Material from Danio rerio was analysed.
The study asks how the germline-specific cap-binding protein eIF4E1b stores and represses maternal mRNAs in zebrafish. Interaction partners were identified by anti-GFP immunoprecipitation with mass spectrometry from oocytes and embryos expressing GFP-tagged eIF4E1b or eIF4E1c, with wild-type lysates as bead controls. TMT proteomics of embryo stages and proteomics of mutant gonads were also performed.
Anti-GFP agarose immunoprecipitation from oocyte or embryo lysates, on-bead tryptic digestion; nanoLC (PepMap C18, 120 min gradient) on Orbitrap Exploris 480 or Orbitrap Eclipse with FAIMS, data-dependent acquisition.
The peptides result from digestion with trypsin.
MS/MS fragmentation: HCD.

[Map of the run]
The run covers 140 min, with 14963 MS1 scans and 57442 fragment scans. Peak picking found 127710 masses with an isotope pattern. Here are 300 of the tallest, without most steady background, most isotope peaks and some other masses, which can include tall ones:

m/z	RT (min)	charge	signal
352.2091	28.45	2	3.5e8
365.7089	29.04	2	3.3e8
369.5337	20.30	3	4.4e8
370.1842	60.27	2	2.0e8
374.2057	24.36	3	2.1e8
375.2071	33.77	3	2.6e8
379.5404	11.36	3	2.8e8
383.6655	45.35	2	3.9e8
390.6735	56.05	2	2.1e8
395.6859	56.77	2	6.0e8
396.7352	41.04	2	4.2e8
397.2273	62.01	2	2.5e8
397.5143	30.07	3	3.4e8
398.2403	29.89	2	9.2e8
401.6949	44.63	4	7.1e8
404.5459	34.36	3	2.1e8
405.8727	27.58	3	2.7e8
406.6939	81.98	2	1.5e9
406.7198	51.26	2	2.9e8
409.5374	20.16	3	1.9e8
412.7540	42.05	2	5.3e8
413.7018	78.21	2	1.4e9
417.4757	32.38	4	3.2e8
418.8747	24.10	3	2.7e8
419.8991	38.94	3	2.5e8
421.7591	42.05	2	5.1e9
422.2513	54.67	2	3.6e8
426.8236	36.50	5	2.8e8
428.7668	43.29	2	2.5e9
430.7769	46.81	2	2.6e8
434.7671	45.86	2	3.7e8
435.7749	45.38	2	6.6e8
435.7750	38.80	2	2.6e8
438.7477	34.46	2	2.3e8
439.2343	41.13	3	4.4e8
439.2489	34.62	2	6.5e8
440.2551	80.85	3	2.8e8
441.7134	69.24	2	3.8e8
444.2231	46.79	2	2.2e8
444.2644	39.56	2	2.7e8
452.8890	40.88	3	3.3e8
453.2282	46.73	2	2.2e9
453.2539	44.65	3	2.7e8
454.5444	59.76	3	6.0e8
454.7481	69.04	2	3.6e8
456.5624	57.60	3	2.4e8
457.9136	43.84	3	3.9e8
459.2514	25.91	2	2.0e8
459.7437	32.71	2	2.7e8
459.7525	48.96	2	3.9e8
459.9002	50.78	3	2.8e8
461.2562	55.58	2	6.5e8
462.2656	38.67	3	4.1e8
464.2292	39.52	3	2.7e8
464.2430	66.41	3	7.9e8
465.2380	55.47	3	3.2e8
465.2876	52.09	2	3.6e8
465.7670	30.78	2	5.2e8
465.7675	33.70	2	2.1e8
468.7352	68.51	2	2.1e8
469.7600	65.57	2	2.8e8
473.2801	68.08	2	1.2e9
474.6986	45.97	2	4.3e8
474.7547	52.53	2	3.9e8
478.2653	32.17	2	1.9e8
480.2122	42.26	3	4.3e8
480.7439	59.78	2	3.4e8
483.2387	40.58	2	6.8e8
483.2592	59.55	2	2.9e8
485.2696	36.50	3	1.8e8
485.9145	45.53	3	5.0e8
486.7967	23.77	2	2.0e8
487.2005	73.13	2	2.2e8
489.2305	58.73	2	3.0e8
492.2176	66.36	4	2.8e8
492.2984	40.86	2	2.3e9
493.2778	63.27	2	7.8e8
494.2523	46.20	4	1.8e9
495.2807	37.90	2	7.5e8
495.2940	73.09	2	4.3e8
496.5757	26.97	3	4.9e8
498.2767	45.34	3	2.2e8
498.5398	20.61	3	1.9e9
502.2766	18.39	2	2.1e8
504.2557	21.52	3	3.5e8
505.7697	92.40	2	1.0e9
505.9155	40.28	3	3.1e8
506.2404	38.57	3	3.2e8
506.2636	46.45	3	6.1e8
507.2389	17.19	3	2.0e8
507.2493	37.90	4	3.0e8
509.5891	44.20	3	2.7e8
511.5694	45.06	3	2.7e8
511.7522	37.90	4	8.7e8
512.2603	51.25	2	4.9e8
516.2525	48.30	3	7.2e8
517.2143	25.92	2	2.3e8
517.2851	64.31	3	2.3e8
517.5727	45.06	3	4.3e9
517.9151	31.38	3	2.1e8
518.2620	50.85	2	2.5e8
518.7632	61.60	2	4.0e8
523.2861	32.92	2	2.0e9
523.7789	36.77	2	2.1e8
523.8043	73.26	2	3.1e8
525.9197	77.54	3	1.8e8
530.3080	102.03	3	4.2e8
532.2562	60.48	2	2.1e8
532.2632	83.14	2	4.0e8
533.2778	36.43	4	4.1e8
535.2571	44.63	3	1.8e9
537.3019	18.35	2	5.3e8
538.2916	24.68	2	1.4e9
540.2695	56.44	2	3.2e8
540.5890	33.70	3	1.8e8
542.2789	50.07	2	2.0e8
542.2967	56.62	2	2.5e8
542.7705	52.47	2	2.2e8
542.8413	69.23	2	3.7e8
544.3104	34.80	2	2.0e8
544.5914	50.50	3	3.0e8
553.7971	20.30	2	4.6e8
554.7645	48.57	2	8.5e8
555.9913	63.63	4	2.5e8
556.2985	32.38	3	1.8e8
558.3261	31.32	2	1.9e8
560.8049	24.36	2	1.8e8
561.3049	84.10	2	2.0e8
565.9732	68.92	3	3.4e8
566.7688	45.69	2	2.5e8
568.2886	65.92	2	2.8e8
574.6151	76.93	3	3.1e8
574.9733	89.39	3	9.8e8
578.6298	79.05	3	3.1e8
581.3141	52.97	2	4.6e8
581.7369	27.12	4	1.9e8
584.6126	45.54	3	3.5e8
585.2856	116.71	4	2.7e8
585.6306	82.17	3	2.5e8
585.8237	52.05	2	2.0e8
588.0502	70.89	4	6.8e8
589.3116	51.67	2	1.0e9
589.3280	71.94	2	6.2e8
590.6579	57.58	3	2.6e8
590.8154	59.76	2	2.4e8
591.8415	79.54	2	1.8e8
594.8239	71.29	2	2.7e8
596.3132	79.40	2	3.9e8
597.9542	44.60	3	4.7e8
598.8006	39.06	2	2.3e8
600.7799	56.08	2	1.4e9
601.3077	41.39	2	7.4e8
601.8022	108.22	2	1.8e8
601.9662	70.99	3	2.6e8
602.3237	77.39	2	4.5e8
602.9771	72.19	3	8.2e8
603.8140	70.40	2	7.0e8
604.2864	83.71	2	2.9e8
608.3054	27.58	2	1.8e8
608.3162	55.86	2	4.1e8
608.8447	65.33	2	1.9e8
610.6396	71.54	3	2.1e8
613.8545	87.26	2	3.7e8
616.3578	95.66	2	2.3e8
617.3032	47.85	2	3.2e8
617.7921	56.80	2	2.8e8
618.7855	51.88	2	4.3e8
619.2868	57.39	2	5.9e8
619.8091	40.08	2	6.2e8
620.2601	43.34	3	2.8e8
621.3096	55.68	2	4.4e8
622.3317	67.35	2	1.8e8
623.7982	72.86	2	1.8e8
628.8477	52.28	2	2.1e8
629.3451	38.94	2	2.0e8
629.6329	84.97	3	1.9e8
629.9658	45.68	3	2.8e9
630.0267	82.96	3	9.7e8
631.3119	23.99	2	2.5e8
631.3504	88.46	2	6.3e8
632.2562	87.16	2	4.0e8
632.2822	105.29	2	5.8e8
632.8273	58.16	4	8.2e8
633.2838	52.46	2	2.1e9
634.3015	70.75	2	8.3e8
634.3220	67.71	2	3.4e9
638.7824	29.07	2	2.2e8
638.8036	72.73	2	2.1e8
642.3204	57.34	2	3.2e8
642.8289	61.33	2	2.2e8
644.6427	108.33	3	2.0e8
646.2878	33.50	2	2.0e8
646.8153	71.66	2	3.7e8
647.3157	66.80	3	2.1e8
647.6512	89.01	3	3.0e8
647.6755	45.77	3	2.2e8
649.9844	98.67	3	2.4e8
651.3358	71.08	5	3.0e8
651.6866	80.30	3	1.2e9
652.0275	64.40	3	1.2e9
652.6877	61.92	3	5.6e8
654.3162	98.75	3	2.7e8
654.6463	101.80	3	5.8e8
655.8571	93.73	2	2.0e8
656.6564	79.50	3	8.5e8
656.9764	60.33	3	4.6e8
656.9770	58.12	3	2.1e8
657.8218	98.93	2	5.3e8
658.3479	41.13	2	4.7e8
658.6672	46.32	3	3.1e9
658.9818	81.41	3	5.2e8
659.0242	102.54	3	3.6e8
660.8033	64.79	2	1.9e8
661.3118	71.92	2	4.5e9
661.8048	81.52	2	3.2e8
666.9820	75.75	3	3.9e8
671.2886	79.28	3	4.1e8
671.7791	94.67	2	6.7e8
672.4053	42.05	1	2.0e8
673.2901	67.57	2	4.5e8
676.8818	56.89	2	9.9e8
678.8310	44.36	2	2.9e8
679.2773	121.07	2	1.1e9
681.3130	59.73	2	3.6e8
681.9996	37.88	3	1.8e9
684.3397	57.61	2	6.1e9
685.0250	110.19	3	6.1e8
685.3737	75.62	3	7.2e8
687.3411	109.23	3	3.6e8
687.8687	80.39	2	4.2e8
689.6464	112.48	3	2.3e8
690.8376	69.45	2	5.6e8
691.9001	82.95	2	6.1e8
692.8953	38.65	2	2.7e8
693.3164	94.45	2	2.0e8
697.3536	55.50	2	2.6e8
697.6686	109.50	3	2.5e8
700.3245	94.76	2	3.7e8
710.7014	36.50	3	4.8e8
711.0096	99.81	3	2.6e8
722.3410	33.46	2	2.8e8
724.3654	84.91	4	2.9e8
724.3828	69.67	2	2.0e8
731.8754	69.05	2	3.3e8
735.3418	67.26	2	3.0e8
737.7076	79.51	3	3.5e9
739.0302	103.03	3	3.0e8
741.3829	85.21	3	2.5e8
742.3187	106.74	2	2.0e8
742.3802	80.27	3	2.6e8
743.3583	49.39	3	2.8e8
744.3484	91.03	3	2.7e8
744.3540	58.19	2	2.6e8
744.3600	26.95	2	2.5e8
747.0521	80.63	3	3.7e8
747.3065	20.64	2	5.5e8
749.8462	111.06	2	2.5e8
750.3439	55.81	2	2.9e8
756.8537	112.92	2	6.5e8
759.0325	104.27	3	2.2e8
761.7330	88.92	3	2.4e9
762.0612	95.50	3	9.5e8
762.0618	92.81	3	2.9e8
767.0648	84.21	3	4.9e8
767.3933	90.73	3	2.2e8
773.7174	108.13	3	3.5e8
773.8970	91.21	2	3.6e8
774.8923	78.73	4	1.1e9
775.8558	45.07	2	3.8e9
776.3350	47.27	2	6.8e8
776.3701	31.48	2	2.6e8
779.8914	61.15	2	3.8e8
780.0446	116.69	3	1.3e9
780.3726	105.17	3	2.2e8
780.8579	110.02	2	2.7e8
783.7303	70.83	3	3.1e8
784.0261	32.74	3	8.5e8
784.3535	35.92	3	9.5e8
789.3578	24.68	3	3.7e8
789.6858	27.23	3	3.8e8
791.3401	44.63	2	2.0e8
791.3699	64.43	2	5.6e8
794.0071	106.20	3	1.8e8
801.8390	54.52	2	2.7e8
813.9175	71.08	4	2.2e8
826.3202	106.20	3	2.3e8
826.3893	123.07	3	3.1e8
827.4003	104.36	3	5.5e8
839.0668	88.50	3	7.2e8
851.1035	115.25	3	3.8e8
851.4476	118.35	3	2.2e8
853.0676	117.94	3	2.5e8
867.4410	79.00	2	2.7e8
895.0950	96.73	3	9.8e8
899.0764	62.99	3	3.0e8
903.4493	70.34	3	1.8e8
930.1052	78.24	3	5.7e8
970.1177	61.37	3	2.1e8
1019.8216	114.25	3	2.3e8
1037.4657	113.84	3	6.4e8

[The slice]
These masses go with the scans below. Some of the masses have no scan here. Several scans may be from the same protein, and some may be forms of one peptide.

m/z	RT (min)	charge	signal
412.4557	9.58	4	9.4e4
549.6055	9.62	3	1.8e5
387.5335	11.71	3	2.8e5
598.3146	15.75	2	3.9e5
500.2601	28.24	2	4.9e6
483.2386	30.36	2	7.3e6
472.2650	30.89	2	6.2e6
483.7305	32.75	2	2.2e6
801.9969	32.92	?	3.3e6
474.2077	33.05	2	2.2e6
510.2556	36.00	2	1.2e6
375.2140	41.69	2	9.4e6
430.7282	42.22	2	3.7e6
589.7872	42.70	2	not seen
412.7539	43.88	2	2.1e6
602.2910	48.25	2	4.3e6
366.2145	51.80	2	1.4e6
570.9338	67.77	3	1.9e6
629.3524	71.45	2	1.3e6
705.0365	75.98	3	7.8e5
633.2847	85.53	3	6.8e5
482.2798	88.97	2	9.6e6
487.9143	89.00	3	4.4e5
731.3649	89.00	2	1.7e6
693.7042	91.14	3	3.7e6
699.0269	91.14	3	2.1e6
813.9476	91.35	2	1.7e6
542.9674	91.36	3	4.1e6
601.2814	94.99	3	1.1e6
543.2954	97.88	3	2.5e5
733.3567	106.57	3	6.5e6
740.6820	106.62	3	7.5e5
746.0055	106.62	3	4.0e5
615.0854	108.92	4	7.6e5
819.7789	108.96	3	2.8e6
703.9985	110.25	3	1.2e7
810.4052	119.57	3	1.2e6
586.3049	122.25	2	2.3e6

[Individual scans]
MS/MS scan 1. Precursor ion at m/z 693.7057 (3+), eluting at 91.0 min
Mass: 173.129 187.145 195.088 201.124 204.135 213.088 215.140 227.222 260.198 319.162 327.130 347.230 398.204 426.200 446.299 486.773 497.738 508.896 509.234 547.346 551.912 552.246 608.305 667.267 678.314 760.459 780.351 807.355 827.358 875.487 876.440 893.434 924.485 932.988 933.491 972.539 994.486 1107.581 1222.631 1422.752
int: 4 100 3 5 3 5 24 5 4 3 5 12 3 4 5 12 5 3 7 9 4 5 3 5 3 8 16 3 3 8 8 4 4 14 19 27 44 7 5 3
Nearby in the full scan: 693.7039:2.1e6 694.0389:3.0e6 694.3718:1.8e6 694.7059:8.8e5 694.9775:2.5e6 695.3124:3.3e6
Putative IDs:
1. TILSNQTVDIPDNVTVSLK plus a sodium ion in place of a proton (+21.982 Da), site not determined [90%]
Matched peaks: 187.145: a2 | 994.486: b9 | 972.539: y9 | 215.140: b2 | 933.491: y17 2+ iso1 | 932.988: y17 2+ | 486.773: y9 2+ | 347.230: y3 | 547.346: y5 | 876.440: y16 2+ | 875.487: y8 | 760.459: y7 | 201.124: LS internal | 213.088: PD internal | 1222.631: y11 | 446.299: y4 | 327.130: PDN internal | 260.198: y2 | 426.200: PDNV internal | 173.129: LS-CO internal | 1422.752: y13

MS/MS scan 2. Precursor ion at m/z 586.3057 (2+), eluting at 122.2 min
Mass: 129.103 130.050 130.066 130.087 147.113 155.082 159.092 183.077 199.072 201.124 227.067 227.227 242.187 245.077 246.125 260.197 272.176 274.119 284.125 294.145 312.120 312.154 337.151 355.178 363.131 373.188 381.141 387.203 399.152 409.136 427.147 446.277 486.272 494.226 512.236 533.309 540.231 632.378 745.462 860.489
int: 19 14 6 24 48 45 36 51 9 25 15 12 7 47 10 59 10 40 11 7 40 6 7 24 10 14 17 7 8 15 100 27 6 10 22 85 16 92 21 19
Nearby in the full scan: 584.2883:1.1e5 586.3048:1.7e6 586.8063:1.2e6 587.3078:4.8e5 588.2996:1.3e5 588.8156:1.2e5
Putative IDs:
1. [Gln->pyro-Glu]-QAEDIVSWLK [99%]
Matched peaks: 427.147: b4 | 632.378: y5 | 533.309: y4 | 260.197: y2 | 183.077: b2 | 147.113: y1 | 245.077: ED internal | 155.082: a2 | 312.120: b3 | 274.119: SW internal | 159.092: immonium W | 446.277: y3 | 130.087: y1-NH3 | 355.178: VSW-H2O internal | 512.236: a5 | 745.462: y6 | 860.489: y7 | 129.103: y1-H2O | 540.231: b5 | 409.136: b4-H2O | 227.067: ED-H2O internal | 373.188: VSW internal | 284.125: a3 | 246.125: SW-CO internal | 399.152: a4 | 387.203: SWL internal | 242.187: y2-H2O | 486.272: IVSW internal

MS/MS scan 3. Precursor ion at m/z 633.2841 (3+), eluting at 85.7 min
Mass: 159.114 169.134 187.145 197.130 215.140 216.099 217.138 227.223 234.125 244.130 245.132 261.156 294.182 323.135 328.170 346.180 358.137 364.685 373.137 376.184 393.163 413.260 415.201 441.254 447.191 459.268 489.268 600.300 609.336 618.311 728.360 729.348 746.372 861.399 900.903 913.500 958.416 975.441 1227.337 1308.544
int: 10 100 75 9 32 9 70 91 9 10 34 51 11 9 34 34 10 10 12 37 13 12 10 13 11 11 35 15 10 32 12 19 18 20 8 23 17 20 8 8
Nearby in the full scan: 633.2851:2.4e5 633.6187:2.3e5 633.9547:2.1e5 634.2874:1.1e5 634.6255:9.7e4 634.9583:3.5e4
Putative IDs:
1. LMTIMDSMNDQELDNK [99%]
Matched peaks: 187.145: TI-CO internal | 217.138: a2 | 261.156: y2 | 376.184: y3 | 489.268: y4 | 245.132: b2 | 346.180: b3 | 328.170: b3-H2O | 215.140: TI internal | 618.311: y5 | 861.399: y7 | 975.441: y8 | 729.348: y6-NH3 | 746.372: y6 | 958.416: y8-NH3 | 600.300: y5-H2O | 441.254: b4-H2O | 728.360: y6-H2O | 373.137: DQE internal | 459.268: b4 | 447.191: IMDS internal | 364.685: y6-H2O 2+ | 244.130: y2-NH3 | 358.137: NDQ internal | 197.130: TI-H2O internal | 1308.544: y11

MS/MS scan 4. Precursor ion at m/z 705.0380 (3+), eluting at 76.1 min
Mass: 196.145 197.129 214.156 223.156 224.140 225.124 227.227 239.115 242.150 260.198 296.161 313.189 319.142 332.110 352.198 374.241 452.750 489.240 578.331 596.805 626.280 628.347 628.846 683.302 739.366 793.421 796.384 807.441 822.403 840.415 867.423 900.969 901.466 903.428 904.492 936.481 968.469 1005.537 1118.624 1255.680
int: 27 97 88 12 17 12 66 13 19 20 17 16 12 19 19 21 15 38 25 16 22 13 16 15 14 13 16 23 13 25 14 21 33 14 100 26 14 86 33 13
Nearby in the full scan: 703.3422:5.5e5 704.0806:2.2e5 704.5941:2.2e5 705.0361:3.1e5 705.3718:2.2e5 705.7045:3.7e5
Putative IDs:
1. QLASEDITHITPTQGFNIK [99%]
Matched peaks: 904.492: y8 | 214.156: a2 | 1005.537: y9 | 489.240: b9-H2O 2+ | 1118.624: y10 | 901.466: y16 2+ iso1 | 936.481: y17 2+ | 578.331: y5 | 840.415: b8-H2O | 807.441: y7 | 626.280: b6-H2O | 900.969: y16 2+ | 374.241: y3 | 260.198: y2 | 242.150: b2 | 352.198: ITH internal | 332.110: SED internal | 224.140: b2-H2O | 296.161: b3-NH3 | 596.805: b11-NH3 2+ | 628.846: y11 2+ iso1 | 313.189: b3 | 452.750: y8 2+ | 739.366: b7-H2O | 628.347: y11 2+ | 239.115: TH internal | 1255.680: y11 | 225.124: b2-NH3 | 319.142: GFN internal

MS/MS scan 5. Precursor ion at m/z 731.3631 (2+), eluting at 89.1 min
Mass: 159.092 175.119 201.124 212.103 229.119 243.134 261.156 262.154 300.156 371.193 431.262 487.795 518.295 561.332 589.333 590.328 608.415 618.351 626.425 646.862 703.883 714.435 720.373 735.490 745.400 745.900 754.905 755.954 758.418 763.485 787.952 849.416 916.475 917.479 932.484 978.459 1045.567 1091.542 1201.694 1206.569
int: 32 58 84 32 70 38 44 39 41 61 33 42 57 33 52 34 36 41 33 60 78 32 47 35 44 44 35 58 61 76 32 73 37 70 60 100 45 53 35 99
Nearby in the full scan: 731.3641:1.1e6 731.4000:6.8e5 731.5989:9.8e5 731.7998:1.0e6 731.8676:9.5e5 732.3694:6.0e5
Putative IDs:
1. AAIDLEEMASGLNK [90%]
Matched peaks: 978.459: y9 | 1206.569: y11 | 849.416: y8 | 371.193: b4 | 518.295: y5 | 1091.542: y10 | 589.333: y6 | 720.373: y7 | 261.156: y2 | 300.156: AID internal | 431.262: y4

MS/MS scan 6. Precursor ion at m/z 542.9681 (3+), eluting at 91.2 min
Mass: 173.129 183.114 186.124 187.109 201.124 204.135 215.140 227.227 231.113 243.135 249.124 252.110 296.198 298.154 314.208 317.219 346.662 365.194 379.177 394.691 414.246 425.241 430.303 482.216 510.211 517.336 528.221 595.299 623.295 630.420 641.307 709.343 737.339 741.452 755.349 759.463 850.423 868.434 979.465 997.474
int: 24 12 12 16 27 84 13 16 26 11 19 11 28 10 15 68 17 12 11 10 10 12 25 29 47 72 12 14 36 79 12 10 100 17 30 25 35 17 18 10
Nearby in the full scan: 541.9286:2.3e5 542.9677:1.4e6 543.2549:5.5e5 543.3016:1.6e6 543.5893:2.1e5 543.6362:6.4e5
Putative IDs:
1. EFNHINLELSLLGK [99%]
Matched peaks: 737.339: b6-H2O | 204.135: y2 | 630.420: y6 | 517.336: y5 | 317.219: y3 | 510.211: b4-H2O | 623.295: b5-H2O | 850.423: b7-H2O | 755.349: b6 | 296.198: LSL-H2O internal | 201.124: LS internal | 430.303: y4 | 759.463: y7 | 173.129: LS-CO internal | 249.124: a2 | 979.465: b8-H2O | 868.434: b7 | 741.452: y7-H2O | 187.109: y2-NH3 | 314.208: LSL internal | 215.140: LE-CO internal | 528.221: b4 | 186.124: y2-H2O | 641.307: b5 | 365.194: NHI internal | 183.114: LS-H2O internal | 252.110: NH internal | 243.135: LE internal | 997.474: b8

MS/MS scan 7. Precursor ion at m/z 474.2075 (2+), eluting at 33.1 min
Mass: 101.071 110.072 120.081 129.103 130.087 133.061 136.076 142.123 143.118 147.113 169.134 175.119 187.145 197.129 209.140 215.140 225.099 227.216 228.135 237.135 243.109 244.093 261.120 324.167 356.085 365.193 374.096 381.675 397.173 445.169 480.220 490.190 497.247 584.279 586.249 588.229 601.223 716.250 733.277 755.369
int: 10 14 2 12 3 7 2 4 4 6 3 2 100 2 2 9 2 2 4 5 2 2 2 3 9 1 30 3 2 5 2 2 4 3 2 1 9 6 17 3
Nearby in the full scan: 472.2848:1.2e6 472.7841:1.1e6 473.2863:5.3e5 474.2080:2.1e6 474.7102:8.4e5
Putative IDs:
1. TIC[+45.9877]SHVQN [90%]
Matched peaks: 187.145: a2 | 374.096: C[+45.9877]SH internal | 733.277: y6 | 110.072: immonium H | 101.071: immonium Q | 215.140: b2 | 356.085: C[+45.9877]SH-H2O internal | 133.061: y1 | 716.250: y6-NH3 | 237.135: HV internal | 497.247: y4 | 228.135: VQ internal | 584.279: y5 | 324.167: SHV internal | 244.093: y2-NH3 | 243.109: y2-H2O | 261.120: y2 | 225.099: SH internal | 480.220: y4-NH3 | 209.140: HV-CO internal | 197.129: b2-H2O | 588.229: b5 | 365.193: HVQ internal

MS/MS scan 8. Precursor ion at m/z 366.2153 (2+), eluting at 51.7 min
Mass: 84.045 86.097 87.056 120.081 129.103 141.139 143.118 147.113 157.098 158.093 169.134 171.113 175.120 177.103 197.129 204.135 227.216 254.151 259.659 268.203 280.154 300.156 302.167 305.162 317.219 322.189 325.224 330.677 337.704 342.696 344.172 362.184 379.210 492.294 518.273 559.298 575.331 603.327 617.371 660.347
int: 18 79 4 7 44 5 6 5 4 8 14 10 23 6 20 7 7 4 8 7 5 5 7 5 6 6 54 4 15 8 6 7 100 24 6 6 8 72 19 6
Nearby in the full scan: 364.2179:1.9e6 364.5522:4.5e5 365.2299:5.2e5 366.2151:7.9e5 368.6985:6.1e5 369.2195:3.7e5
Putative IDs:
1. GVT[Dehydrated]LGFR [90%]
Matched peaks: 379.210: y3 | 86.097: immonium L/I | 129.103: a2 | 492.294: y4 | 175.120: y1 | 197.129: T[Dehydrated]L internal | 337.704: y6 2+ | 169.134: T[Dehydrated]L-CO internal | 171.113: LG internal | 158.093: y1-NH3 | 575.331: y5 | 362.184: y3-NH3 | 120.081: immonium F | 322.189: y2 | 143.118: LG-CO internal | 305.162: y2-NH3 | 254.151: T[Dehydrated]LG internal | 157.098: b2

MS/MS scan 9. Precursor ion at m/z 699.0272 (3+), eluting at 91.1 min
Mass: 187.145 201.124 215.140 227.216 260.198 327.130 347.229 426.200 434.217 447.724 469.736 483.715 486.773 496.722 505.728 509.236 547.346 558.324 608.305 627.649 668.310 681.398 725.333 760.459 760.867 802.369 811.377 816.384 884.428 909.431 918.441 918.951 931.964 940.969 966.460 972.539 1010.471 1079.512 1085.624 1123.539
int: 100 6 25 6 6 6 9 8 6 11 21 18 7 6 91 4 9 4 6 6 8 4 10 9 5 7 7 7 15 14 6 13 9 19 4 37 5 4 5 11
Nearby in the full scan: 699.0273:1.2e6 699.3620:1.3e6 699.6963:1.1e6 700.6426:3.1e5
Putative IDs:
1. TILSNQTVDIPDNVTVSLK with a calcium ion in place of two protons (+37.947 Da) (unlocalised) [40%]
Matched peaks: 187.145: a2 | 972.539: y9 | 215.140: b2 | 940.969: y17 2+ | 884.428: y16 2+ | 1123.539: b10 | 347.229: y3 | 547.346: y5 | 760.459: y7 | 931.964: y17-H2O 2+ | 426.200: PDNV internal | 486.773: y9 2+ | 327.130: PDN internal | 201.124: LS internal | 260.198: y2 | 627.649: y17 3+ | 1085.624: y10

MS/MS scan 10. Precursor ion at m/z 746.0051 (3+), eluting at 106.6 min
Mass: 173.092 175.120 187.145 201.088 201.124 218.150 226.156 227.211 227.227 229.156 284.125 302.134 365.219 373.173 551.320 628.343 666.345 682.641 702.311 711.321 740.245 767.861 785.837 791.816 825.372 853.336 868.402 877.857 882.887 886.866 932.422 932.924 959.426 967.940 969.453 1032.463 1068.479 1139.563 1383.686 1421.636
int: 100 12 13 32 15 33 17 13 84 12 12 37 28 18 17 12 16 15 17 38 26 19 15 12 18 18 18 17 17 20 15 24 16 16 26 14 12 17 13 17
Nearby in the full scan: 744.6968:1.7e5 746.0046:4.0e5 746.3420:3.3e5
Putative IDs:
1. TAEAVDDIPFGITSDDSVFAK plus a calcium ion in place of two protons (+37.947 Da), site not determined [90%]
Matched peaks: 173.092: b2 | 302.134: b3 | 218.150: y2 | 201.088: AE internal | 365.219: y3 | 969.453: y9 | 740.245: b7 | 932.924: y17 2+ iso1 | 853.336: b8 | 373.173: b4 | 825.372: y15 2+ | 868.402: y8 | 1139.563: y11 | 551.320: y5 | 882.887: y16 2+ | 666.345: y6 | 959.426: y18-NH3 2+ | 967.940: y18 2+ | 932.422: y17 2+ | 201.124: y2-NH3 | 1032.463: y19 2+ | 1383.686: y13 | 284.125: b3-H2O

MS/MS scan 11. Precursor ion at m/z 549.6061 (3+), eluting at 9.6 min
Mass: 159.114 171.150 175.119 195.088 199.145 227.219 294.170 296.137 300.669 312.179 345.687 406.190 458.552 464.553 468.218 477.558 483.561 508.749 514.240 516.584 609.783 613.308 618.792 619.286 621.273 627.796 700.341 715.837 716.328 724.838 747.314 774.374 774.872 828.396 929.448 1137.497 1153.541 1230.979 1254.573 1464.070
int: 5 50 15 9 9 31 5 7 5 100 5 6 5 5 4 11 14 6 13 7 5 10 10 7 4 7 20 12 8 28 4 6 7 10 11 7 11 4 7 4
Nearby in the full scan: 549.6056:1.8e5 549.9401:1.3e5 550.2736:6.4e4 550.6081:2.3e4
Putative IDs:
1. VVGHTSHTQSVSDHR [99%]
Matched peaks: 312.179: y2 | 171.150: a2 | 724.838: y13 2+ | 700.341: y6 | 175.119: y1 | 483.561: y13 3+ | 514.240: y4 | 715.837: y13-H2O 2+ | 929.448: y8 | 1153.541: y10 | 828.396: y7 | 613.308: y5 | 618.792: y11-H2O 2+ | 195.088: GH internal | 199.145: b2 | 716.328: y13-NH3 2+ | 619.286: y11-NH3 2+ | 627.796: y11 2+ | 516.584: y14 3+ | 774.872: y14 2+ iso1 | 296.137: GHT internal | 406.190: y7-NH3 2+ | 774.374: y14 2+ | 508.749: b10-H2O 2+ | 294.170: y2-H2O | 464.553: y12 3+

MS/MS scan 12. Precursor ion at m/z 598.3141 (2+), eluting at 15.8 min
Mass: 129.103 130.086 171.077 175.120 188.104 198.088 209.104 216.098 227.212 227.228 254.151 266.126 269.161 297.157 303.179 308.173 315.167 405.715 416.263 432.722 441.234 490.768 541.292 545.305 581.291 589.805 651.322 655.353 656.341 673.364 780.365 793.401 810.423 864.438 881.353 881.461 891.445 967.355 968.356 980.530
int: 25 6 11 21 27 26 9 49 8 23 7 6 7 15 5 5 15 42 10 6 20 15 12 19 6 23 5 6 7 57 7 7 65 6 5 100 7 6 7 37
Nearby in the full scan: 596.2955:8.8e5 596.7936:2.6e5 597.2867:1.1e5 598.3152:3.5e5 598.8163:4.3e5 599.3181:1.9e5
Putative IDs:
1. NTVAHQELQR [99%]
Matched peaks: 881.461: y7 | 810.423: y6 | 673.364: y5 | 216.098: b2 | 405.715: y6 2+ | 980.530: y8 | 188.104: a2 | 198.088: b2-H2O | 589.805: precursor-NH3 2+ | 175.120: y1 | 441.234: y7 2+ | 545.305: y4 | 297.157: b3-H2O | 490.768: y8 2+ | 315.167: b3 | 541.292: y9 2+ | 416.263: y3 | 209.104: AH internal | 793.401: y6-NH3 | 780.365: b7 | 656.341: y5-NH3 | 864.438: y7-NH3 | 432.722: y7-NH3 2+ | 655.353: y5-H2O | 266.126: HQ internal | 303.179: y2 | 308.173: VAH internal | 651.322: b6

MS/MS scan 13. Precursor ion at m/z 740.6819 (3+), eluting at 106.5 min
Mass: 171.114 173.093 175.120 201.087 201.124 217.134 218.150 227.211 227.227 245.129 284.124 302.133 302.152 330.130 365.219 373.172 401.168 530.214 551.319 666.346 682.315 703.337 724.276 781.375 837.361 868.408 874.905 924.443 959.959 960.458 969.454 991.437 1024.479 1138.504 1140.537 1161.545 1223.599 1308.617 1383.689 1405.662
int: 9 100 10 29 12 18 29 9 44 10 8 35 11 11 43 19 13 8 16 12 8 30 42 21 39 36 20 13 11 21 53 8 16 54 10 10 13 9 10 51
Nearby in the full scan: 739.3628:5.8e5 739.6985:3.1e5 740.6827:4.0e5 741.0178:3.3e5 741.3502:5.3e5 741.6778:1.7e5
Compared with scan 10, the neutral mass is about 15.97 Da lighter. Shared peaks include that scan's b4, y2, y3, y5, y6, y8, y9 and y13. Shifted by that mass, divided by the ion's charge: that scan's b7 to 724.276, b8 to 837.361, y16 2+ to 874.905, y17 2+ to 924.443, y18 2+ to 959.959.
Putative IDs:
1. TAEAVDDIPFGITSDDSVFAK, carrying a sodium ion in place of a proton (+21.982 Da) at an undetermined site [90%]
Matched peaks: 173.093: b2 | 1138.504: b11 | 969.454: y9 | 365.219: y3 | 724.276: b7 | 837.361: b8 | 868.408: y8 | 302.133: b3 | 201.087: AE internal | 218.150: y2 | 781.375: y7 | 960.458: y18 2+ iso1 | 874.905: y16 2+ | 373.172: b4 | 217.134: PF-CO internal | 551.319: y5 | 1024.479: y19 2+ | 924.443: y17 2+ | 201.124: y2-NH3 | 666.346: y6 | 959.959: y18 2+ | 302.152: PFG internal | 245.129: PF internal | 1383.689: y13 | 171.114: AV internal | 284.124: b3-H2O

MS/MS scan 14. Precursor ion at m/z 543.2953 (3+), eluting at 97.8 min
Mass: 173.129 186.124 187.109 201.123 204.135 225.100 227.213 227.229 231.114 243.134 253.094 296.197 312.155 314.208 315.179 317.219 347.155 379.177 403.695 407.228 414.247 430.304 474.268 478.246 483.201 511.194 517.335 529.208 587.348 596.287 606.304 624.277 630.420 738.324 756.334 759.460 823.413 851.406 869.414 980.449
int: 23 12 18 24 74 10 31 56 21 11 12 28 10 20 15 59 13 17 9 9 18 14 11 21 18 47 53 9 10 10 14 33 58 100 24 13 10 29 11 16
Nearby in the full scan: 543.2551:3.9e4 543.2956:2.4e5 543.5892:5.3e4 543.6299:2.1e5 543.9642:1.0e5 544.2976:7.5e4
Compared with scan 6, this peptide measures about 0.98 Da heavier. Recurring here: that scan's y2, y3, y4, y5, y6 and y7. Shifted by that mass: scan 6's b4 to 529.208, b6 to 756.334, b7 to 869.414.
Putative IDs:
1. EFN[Deamidated]HINLELSLLGK [95%]
Matched peaks: 738.324: b6-H2O | 204.135: y2 | 317.219: y3 | 630.420: y6 | 517.335: y5 | 511.194: b4-H2O | 624.277: b5-H2O | 851.406: b7-H2O | 296.197: LSL-H2O internal | 201.123: LS internal | 756.334: b6 | 173.129: LS-CO internal | 314.208: LSL internal | 187.109: y2-NH3 | 980.449: b8-H2O | 430.304: y4 | 759.460: y7 | 186.124: y2-H2O | 253.094: N[Deamidated]H internal | 243.134: LE internal | 869.414: b7 | 225.100: N[Deamidated]H-CO internal | 529.208: b4

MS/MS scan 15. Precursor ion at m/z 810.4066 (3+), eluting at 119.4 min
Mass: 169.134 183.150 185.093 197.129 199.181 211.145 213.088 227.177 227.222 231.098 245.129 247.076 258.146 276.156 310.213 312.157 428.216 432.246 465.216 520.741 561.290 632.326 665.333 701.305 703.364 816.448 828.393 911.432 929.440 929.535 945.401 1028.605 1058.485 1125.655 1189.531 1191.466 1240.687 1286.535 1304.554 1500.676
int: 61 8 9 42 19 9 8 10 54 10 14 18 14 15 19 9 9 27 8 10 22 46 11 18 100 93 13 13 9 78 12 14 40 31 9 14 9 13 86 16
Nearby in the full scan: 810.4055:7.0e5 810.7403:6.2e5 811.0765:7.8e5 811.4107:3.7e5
Putative IDs:
1. IPFYGSYTEMDPVIIAAEGVEK [95%]
Matched peaks: 703.364: y7 | 816.448: y8 | 1304.554: b11 | 929.535: y9 | 169.134: PV-CO internal | 632.326: y6 | 197.129: PV internal | 1058.485: b9 | 1125.655: y11 | 432.246: y4 | 561.290: y5 | 199.181: II-CO internal | 310.213: PVI internal | 247.076: MD internal | 1500.676: b13 | 276.156: y2 | 1028.605: y10 | 258.146: y2-H2O | 245.129: PF internal | 911.432: b8-H2O | 828.393: b7 | 1286.535: b11-H2O | 665.333: b6 | 231.098: TE internal | 227.177: II internal | 185.093: DP-CO internal | 1240.687: y12 | 312.157: DPV internal | 1189.531: b10 | 929.440: b8 | 211.145: b2 | 183.150: a2 | 213.088: DP internal | 465.216: PFYG internal

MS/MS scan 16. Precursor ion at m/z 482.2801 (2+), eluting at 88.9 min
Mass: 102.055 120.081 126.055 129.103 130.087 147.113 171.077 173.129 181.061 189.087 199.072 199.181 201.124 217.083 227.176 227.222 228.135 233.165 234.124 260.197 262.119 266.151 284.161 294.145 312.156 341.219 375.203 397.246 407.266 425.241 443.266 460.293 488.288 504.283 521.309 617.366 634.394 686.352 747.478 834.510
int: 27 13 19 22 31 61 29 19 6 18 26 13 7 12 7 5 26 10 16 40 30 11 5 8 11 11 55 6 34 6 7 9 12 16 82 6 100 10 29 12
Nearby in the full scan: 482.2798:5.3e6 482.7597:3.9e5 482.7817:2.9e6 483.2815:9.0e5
Putative IDs:
1. ESLLNFIK [99%]
Matched peaks: 634.394: y5 | 521.309: y4 | 147.113: y1 | 375.203: LNF internal | 260.197: y2 | 407.266: y3 | 130.087: y1-NH3 | 262.119: NF internal | 747.478: y6 | 102.055: a1 | 228.135: LN internal | 199.072: b2-H2O | 129.103: y1-H2O | 173.129: SL-CO internal | 189.087: a2 | 504.283: y4-NH3 | 234.124: NF-CO internal | 120.081: immonium F | 199.181: LL-CO internal | 217.083: b2 | 488.288: LLNF internal | 834.510: y7 | 312.156: b3-H2O | 341.219: LLN internal | 686.352: b6-H2O | 201.124: SL internal | 227.176: LL internal | 425.241: b4-H2O | 617.366: y5-NH3

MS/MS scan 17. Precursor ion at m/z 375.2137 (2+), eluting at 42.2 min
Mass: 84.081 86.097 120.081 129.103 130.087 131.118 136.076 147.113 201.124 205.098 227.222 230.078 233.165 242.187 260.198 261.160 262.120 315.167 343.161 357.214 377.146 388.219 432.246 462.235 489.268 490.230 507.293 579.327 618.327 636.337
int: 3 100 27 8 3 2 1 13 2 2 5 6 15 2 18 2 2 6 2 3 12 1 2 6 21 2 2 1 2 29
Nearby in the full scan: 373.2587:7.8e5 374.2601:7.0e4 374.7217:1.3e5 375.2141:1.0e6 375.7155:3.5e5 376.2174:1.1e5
Putative IDs:
1. IFGGDIK [95%]
Matched peaks: 86.097: immonium L/I | 636.337: y6 | 120.081: immonium F | 489.268: y5 | 260.198: y2 | 233.165: a2 | 147.113: y1 | 377.146: FGGD internal | 129.103: y1-H2O | 462.235: a5 | 230.078: GGD internal | 130.087: y1-NH3 | 357.214: y3-H2O | 84.081: immonium K-NH3 | 261.160: b2 | 262.120: FGG internal | 432.246: y4 | 618.327: y6-H2O | 343.161: GGDI internal | 205.098: FG internal | 242.187: y2-H2O | 490.230: b5

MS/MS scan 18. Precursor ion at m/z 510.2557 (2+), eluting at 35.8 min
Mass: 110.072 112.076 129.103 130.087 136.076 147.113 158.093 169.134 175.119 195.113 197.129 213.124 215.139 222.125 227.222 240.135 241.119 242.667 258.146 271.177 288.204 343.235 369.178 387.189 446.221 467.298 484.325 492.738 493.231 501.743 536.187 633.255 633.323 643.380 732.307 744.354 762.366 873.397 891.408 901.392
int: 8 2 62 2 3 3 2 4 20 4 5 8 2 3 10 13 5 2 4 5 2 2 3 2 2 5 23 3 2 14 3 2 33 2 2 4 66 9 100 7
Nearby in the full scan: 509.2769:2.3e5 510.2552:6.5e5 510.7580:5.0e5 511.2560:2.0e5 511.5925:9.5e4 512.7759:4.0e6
Putative IDs:
1. KEEC[+45.9877]PVIR [90%]
Matched peaks: 891.408: y7 | 762.366: y6 | 633.323: y5 | 484.325: y4 | 175.119: y1 | 501.743: precursor-NH3 2+ | 240.135: b2-H2O | 873.397: y7-H2O | 241.119: b2-NH3 | 467.298: y4-NH3 | 271.177: y2-NH3 | 197.129: PV internal | 744.354: y6-H2O | 169.134: PV-CO internal | 258.146: b2 | 369.178: b3-H2O | 536.187: b4 | 288.204: y2 | 158.093: y1-NH3 | 387.189: b3 | 242.667: y4 2+ | 732.307: b6

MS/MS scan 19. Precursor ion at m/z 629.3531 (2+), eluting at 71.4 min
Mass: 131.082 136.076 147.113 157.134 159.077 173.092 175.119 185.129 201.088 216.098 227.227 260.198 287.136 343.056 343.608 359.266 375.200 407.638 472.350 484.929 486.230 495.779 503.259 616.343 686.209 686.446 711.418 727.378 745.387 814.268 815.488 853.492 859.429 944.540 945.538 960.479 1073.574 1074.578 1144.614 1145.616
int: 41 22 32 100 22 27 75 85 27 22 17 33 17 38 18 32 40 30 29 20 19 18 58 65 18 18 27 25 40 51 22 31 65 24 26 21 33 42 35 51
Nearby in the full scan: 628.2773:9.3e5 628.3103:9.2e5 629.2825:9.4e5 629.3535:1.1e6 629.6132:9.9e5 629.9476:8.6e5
Putative IDs:
1. IAEEEDVLVLK [99%]
Matched peaks: 157.134: a2 | 185.129: b2 | 1074.578: y9 iso1 | 1144.614: y10 | 260.198: y2 | 1073.574: y9 | 147.113: y1 | 359.266: y3 | 472.350: y4 | 945.538: y8 iso1 | 944.540: y8 | 815.488: y7 | 686.446: y6

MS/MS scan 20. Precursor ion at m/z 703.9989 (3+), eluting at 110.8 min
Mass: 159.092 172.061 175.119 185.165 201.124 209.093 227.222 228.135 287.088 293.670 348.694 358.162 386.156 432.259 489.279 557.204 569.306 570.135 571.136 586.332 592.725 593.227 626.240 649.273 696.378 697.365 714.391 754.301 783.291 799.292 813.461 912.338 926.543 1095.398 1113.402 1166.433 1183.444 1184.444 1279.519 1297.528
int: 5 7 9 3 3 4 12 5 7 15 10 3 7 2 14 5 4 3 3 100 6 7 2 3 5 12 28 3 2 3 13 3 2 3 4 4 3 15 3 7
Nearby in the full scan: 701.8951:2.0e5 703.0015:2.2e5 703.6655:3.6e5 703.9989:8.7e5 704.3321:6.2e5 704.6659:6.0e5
Putative IDs: unknown

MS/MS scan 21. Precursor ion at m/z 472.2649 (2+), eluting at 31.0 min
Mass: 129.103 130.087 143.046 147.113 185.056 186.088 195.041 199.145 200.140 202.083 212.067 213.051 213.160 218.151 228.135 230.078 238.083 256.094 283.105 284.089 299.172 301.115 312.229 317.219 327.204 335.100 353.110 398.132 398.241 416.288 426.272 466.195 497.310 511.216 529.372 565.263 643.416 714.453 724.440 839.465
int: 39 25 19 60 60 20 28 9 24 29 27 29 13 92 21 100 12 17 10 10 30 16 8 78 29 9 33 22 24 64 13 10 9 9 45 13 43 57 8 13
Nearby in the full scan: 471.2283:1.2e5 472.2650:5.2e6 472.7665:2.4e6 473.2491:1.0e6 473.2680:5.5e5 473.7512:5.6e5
Putative IDs:
1. DNANIVVAK [99%]
Matched peaks: 230.078: b2 | 218.151: y2 | 317.219: y3 | 416.288: y4 | 147.113: y1 | 714.453: y7 | 529.372: y5 | 643.416: y6 | 129.103: y1-H2O | 299.172: ANI internal | 327.204: NIV internal | 213.051: b2-NH3 | 202.083: a2 | 212.067: b2-H2O | 130.087: y1-NH3 | 200.140: y2-H2O | 398.241: ANIV internal | 398.132: b4-NH3 | 228.135: NI internal | 186.088: NA internal | 301.115: b3 | 426.272: NIVV internal | 213.160: IV internal | 283.105: b3-H2O | 284.089: b3-NH3 | 511.216: b5-NH3 | 199.145: VV internal | 312.229: IVV internal

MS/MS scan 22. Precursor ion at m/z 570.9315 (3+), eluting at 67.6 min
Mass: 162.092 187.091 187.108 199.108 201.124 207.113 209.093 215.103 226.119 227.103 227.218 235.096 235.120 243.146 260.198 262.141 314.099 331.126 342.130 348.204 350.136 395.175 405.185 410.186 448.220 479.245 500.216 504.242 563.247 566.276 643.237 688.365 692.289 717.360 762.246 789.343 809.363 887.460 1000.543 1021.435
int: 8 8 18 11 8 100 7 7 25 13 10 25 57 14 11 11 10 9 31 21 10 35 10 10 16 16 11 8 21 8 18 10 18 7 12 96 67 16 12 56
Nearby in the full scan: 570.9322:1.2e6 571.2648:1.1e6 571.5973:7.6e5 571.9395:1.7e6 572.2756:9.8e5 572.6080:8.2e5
Putative IDs:
1. PHLMSQDIPEDWDK [99%]
Matched peaks: 789.343: y6 | 809.363: b7 | 235.120: b2 | 395.175: y6 2+ | 342.130: PED internal | 563.247: y4 | 348.204: b3 | 692.289: y5 | 643.237: PEDWD internal | 448.220: y3 | 479.245: b4 | 227.103: PE internal | 199.108: PE-CO internal | 262.141: y2 | 405.185: b7 2+ | 331.126: SQD internal | 566.276: b5 | 209.093: PE-H2O internal

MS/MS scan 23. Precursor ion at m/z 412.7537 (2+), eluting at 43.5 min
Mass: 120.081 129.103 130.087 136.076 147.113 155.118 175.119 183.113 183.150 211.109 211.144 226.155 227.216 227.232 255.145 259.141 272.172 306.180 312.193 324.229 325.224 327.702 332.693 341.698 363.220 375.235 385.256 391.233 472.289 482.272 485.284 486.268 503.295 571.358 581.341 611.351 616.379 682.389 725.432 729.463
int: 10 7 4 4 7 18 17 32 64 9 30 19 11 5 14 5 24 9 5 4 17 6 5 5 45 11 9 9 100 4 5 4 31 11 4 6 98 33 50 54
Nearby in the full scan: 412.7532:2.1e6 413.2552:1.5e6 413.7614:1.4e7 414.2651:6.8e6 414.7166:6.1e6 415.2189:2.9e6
Putative IDs: unknown

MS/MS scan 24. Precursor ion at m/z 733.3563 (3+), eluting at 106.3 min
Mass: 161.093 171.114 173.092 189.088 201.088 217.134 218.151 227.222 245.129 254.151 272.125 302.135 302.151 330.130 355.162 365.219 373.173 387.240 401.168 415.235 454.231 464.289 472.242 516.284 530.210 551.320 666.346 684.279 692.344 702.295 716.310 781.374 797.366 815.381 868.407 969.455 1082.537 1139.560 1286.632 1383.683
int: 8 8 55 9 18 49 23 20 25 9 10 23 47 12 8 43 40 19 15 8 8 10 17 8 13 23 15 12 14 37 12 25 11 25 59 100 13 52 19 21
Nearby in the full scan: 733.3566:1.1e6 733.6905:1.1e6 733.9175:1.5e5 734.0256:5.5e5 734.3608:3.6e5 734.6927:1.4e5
Against scan 13, the neutral mass is about 21.98 Da lighter. The peaks in common include that scan's y2, y3, y5, y6, y7, y8, y9 and y13. Shifted by that mass: scan 13's b7 to 702.295, b8 to 815.381.
Putative IDs:
1. TAEAVDDIPFGITSDDSVFAK [99%]
Matched peaks: 969.455: y9 | 868.407: y8 | 173.092: b2 | 1139.560: y11 | 217.134: PF-CO internal | 302.151: PFG internal | 365.219: y3 | 373.173: b4 | 702.295: b7 | 245.129: PF internal | 815.381: b8 | 781.374: y7 | 302.135: b3 | 551.320: y5 | 218.151: y2 | 1383.683: y13 | 1286.632: y12 | 201.088: AE internal | 472.242: b5 | 666.346: y6 | 401.168: AVDD internal | 692.344: y13 2+ | 1082.537: y10 | 330.130: VDD internal | 684.279: b7-H2O | 797.366: b8-H2O | 272.125: AEA internal | 464.289: y4 | 189.088: TS internal | 454.231: b5-H2O | 415.235: IPFG internal | 171.114: AV internal | 161.093: TS-CO internal | 516.284: PFGIT internal | 355.162: b4-H2O

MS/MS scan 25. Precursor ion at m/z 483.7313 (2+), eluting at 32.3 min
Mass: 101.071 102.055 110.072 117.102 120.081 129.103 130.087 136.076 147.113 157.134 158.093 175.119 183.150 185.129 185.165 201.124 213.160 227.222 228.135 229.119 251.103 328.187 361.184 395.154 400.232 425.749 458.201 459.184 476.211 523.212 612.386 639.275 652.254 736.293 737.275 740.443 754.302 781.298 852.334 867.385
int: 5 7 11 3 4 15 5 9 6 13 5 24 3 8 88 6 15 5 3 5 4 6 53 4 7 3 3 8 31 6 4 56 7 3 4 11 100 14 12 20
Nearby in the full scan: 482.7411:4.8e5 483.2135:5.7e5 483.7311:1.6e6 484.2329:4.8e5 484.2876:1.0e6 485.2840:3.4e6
Putative IDs:
1. VIDYN[Deamidated]GER [99%]
Matched peaks: 754.302: y6 | 185.165: a2 | 639.275: y5 | 361.184: y3 | 476.211: y4 | 175.119: y1 | 867.385: y7 | 213.160: b2 | 136.076: immonium Y | 459.184: y4-NH3 | 102.055: immonium E | 328.187: b3 | 201.124: ID-CO internal | 229.119: ID internal | 158.093: y1-NH3 | 737.275: y6-NH3 | 736.293: y6-H2O | 458.201: y4-H2O

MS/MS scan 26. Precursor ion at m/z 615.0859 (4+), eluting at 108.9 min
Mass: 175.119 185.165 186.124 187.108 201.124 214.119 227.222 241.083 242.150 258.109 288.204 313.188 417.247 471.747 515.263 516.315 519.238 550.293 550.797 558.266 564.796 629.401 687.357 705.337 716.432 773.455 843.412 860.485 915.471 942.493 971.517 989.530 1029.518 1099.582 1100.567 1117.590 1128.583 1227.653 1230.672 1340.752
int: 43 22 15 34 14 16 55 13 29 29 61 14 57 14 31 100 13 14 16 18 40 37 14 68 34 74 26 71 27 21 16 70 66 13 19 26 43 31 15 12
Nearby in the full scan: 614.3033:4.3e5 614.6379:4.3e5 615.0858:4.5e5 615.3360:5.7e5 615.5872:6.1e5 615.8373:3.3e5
Putative IDs:
1. SVYAHFPINVVIQESGSLVEIR [99%]
Matched peaks: 516.315: y4 | 773.455: y7 | 860.485: y8 | 989.530: y9 | 705.337: b6 | 1029.518: b9 | 288.204: y2 | 417.247: y3 | 175.119: y1 | 1128.583: b10 | 564.796: b10 2+ | 629.401: y5 | 716.432: y6 | 187.108: b2 | 1227.653: b11 | 515.263: b9 2+ | 258.109: QE internal | 242.150: IQ internal | 915.471: b8 | 1117.590: y10 | 1100.567: y10-NH3 | 558.266: b5 | 214.119: NV internal | 971.517: b18 2+ | 550.797: y10-H2O 2+ iso1 | 186.124: NV-CO internal | 1230.672: y11 | 550.293: y10-H2O 2+ | 313.188: NVV internal | 201.124: SL internal | 519.238: YAHF internal | 1099.582: y10-H2O

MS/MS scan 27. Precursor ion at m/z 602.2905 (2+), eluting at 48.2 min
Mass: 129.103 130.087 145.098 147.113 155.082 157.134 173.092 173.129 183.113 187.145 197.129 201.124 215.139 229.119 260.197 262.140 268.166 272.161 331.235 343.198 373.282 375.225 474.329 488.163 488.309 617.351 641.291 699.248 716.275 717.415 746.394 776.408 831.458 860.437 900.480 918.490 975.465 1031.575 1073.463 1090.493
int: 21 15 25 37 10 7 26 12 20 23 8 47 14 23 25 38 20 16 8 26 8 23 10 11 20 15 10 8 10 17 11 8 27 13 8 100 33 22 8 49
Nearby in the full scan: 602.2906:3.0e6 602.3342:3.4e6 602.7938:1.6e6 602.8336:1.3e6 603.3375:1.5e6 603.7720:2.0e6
Putative IDs:
1. LDDNEELIDK [99%]
Matched peaks: 1090.493: y9 | 201.124: a2 | 262.140: y2 | 147.113: y1 | 975.465: y8 | 229.119: b2 | 375.225: y3 | 129.103: y1-H2O | 488.309: y4 | 130.087: y1-NH3 | 617.351: y5 | 860.437: y7 | 488.163: DNEE internal | 746.394: y6 | 716.275: b6 | 699.248: b6-NH3 | 1073.463: y9-NH3

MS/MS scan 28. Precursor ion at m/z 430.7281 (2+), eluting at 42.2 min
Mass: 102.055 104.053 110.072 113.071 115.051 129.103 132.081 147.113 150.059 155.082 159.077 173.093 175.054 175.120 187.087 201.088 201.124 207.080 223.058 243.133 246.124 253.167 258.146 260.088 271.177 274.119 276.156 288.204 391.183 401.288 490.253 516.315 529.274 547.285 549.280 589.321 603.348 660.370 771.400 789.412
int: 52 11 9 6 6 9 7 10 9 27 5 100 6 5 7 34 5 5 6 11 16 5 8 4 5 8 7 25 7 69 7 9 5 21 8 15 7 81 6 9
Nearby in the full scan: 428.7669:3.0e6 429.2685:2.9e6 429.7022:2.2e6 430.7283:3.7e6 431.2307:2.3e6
Putative IDs:
1. AEGSDIRL [99%]
Matched peaks: 173.093: a2 | 660.370: y6 | 401.288: y3 | 102.055: immonium E | 201.088: b2 | 288.204: y2 | 516.315: y4 | 789.412: y7 | 603.348: y5 | 771.400: y7-H2O | 271.177: y2-NH3 | 260.088: GSD internal

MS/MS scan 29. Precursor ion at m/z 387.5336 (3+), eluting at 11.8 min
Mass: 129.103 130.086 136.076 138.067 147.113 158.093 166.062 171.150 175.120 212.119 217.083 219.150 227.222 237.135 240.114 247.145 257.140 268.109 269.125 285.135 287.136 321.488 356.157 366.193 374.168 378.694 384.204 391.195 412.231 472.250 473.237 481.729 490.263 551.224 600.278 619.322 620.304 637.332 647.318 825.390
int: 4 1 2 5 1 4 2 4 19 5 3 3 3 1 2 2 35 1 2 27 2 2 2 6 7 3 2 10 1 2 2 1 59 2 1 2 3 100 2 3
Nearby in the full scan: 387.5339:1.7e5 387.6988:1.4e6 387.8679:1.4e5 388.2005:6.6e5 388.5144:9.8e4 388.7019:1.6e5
Putative IDs:
1. VVHSYYHQK [85%]
Matched peaks: 212.119: b4 2+ | 171.150: a2 | 129.103: y1-H2O | 825.390: y6 | 136.076: immonium Y | 321.488: y7 3+ | 412.231: y3 | 481.729: y7 2+ | 147.113: y1 | 130.086: y1-NH3

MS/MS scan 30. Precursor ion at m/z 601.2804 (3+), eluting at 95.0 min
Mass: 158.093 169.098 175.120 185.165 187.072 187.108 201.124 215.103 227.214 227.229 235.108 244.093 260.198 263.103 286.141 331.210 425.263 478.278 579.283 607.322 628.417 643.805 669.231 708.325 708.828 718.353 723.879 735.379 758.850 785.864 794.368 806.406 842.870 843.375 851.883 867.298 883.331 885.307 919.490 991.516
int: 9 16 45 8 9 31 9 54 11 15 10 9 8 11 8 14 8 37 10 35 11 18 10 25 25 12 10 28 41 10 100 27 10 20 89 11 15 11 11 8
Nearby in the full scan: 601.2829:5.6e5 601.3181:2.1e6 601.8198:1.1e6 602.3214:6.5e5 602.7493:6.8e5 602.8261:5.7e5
Putative IDs:
1. VDATEESELAQEFGVR plus a sodium ion in place of a proton (+21.982 Da), site not determined [90%]
Matched peaks: 794.368: y14 2+ | 851.883: y15 2+ | 215.103: b2 | 175.120: y1 | 758.850: y13 2+ | 478.278: y4 | 607.322: y5 | 187.108: a2 | 735.379: y6 | 708.828: y12 2+ iso1 | 708.325: y12 2+ | 843.375: y15-NH3 2+ | 643.805: y11 2+ | 883.331: b8 | 331.210: y3 | 718.353: y6-NH3 | 842.870: y15-H2O 2+ | 579.283: y10 2+ | 158.093: y1-NH3 | 187.072: DA internal | 286.141: b3

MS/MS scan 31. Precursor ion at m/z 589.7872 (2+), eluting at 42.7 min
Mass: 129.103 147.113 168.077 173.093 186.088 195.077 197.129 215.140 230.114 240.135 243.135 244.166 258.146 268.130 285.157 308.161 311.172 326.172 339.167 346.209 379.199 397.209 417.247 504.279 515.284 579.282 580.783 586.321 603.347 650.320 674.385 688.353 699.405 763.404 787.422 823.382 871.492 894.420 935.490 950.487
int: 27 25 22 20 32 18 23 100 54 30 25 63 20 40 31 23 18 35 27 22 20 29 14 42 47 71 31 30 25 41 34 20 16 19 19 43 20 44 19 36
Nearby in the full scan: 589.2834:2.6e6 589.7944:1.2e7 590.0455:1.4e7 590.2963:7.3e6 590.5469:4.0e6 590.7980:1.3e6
Putative IDs:
1. QGVAC[+45.9877]AVSAAQK [90%]
Matched peaks: 230.114: SAA internal | 894.420: y9 | 823.382: y8 | 504.279: y5 | 268.130: b3-NH3 | 674.385: y7 | 186.088: b2 | 285.157: b3 | 580.783: precursor-H2O 2+ | 586.321: y6-NH3 | 129.103: y1-H2O | 339.167: b4-NH3 | 147.113: y1 | 603.347: y6 | 168.077: b2-H2O | 346.209: y3 | 258.146: y2-NH3 | 417.247: y4
Probable co-eluting peptide: EITALAPSTM[Oxidation]K/2 at m/z 589.31, with 243.135: b2 | 579.282: y5 | 650.320: y6 | 763.404: y7 | 935.490: y9

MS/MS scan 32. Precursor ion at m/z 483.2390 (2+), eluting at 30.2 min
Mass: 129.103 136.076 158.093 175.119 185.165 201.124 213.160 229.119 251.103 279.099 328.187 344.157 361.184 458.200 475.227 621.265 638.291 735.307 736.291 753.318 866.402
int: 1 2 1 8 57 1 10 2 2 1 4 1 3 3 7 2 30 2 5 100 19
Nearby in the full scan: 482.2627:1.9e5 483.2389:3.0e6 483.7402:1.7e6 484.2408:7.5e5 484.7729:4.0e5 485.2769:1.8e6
Against scan 25, the neutral mass is about 0.98 Da lighter. The peaks in common include that scan's b2, b3, y1 and y3. Shifted by that mass: scan 25's y4 to 475.227, y5 to 638.291, y6 to 753.318, y7 to 866.402.
Putative IDs:
1. VIDYNGER [99%]
Matched peaks: 753.318: y6 | 185.165: a2 | 638.291: y5 | 866.402: y7 | 213.160: b2 | 175.119: y1 | 475.227: y4 | 736.291: y6-NH3 | 328.187: b3 | 458.200: y4-NH3 | 361.184: y3 | 136.076: immonium Y | 735.307: y6-H2O | 251.103: DY-CO internal | 229.119: ID internal | 621.265: y5-NH3 | 158.093: y1-NH3 | 344.157: y3-NH3 | 279.099: DY internal | 201.124: ID-CO internal

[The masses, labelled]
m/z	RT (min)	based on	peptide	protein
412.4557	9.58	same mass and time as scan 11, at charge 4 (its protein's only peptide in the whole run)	VVGHTSHTQSVSDHR	si:ch211-13c6.2 (rests on one peptide)
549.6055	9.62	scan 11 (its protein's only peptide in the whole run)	VVGHTSHTQSVSDHR	si:ch211-13c6.2 (rests on one peptide)
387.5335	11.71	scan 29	VVHSYYHQK	V-set domain-containing T-cell activation inhibitor 1-like (A0A8M1PZ69)
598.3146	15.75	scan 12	NTVAHQELQR	V-set domain-containing T-cell activation inhibitor 1-like (A0A8M1PZ69)
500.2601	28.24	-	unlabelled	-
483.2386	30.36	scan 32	VIDYNGER	p4hb
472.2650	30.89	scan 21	DNANIVVAK	p4hb
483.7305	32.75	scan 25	VIDYN[Deamidated]GER	p4hb
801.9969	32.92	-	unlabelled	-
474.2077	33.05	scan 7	TIC[+45.9877]SHVQN	rpl9
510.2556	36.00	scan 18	KEEC[+45.9877]PVIR	p4hb
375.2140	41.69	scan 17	IFGGDIK	p4hb
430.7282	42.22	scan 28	AEGSDIRL	p4hb
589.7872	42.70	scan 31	QGVAC[+45.9877]AVSAAQK	rpl9
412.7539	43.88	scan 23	unlabelled	-
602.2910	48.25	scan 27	LDDNEELIDK	srp54
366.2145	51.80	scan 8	GVT[Dehydrated]LGFR	rpl9
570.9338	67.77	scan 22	PHLMSQDIPEDWDK	p4hb
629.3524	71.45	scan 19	IAEEEDVLVLK	p4hb
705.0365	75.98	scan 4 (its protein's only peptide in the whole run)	QLASEDITHITPTQGFNIK	arl3 (rests on one peptide)
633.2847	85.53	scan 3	LMTIMDSMNDQELDNK	srp54
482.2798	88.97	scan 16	ESLLNFIK	p4hb
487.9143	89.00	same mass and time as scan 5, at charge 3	AAIDLEEMASGLNK	srp54
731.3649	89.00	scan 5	AAIDLEEMASGLNK	srp54
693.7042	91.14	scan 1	TILSNQTVDIPDNVTVSLK with a sodium ion in place of a proton (+21.982 Da); the site is not settled	rpl9
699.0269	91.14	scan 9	TILSNQTVDIPDNVTVSLK plus a calcium ion in place of two protons (+37.947 Da), site not determined (only a guess)	rpl9, if the peptide is right
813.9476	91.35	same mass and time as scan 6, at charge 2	EFNHINLELSLLGK	rpl9
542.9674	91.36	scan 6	EFNHINLELSLLGK	rpl9
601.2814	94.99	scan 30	VDATEESELAQEFGVR + a sodium ion in place of a proton (+21.982 Da) (site open)	p4hb
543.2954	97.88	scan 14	EFN[Deamidated]HINLELSLLGK	rpl9
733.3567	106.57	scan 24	TAEAVDDIPFGITSDDSVFAK	p4hb
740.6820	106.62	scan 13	TAEAVDDIPFGITSDDSVFAK + a sodium ion in place of a proton (+21.982 Da) (site open)	p4hb
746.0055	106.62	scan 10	TAEAVDDIPFGITSDDSVFAK, carrying a calcium ion in place of two protons (+37.947 Da) at an undetermined site	p4hb
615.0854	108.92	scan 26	SVYAHFPINVVIQESGSLVEIR	rpl9
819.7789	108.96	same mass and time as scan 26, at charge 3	SVYAHFPINVVIQESGSLVEIR	rpl9
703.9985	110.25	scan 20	unlabelled	-
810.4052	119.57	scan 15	IPFYGSYTEMDPVIIAAEGVEK	srp54
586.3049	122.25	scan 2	[Gln->pyro-Glu]-QAEDIVSWLK	p4hb

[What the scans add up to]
- Scans 1, 6, 7, 8, 14, 26 and 31: 6 peptides of Large ribosomal subunit protein uL6 (rpl9, Q6DRM3). These scans cover residues 3-21, 37-50, 72-79, 83-89, 94-115 and 130-141 of its 193 residues. Scan 9 may belong here too.
- Scans 2, 10, 13, 16, 17, 18, 19, 21, 22, 24, 25, 28, 30 and 32: 11 peptides of Protein disulfide-isomerase (p4hb, A0A0R4IPV5). These scans cover residues 18-28, 70-77, 80-95, 119-128, 173-193, 221-228, 246-252, 307-314, 351-364, 414-422 and 452-459 of its 509 residues.
- Scans 3, 5, 15 and 27: 4 peptides of Signal recognition particle subunit SRP54 (srp54, Q7ZVN5). These scans cover residues 58-71, 157-178, 312-321 and 375-390 of its 504 residues.
- Scans 12 and 29: 2 peptides of V-set domain-containing T-cell activation inhibitor 1-like (LOC797620, A0A8M1PZ69). These scans cover residues 61-69 and 207-216 of its 268 residues.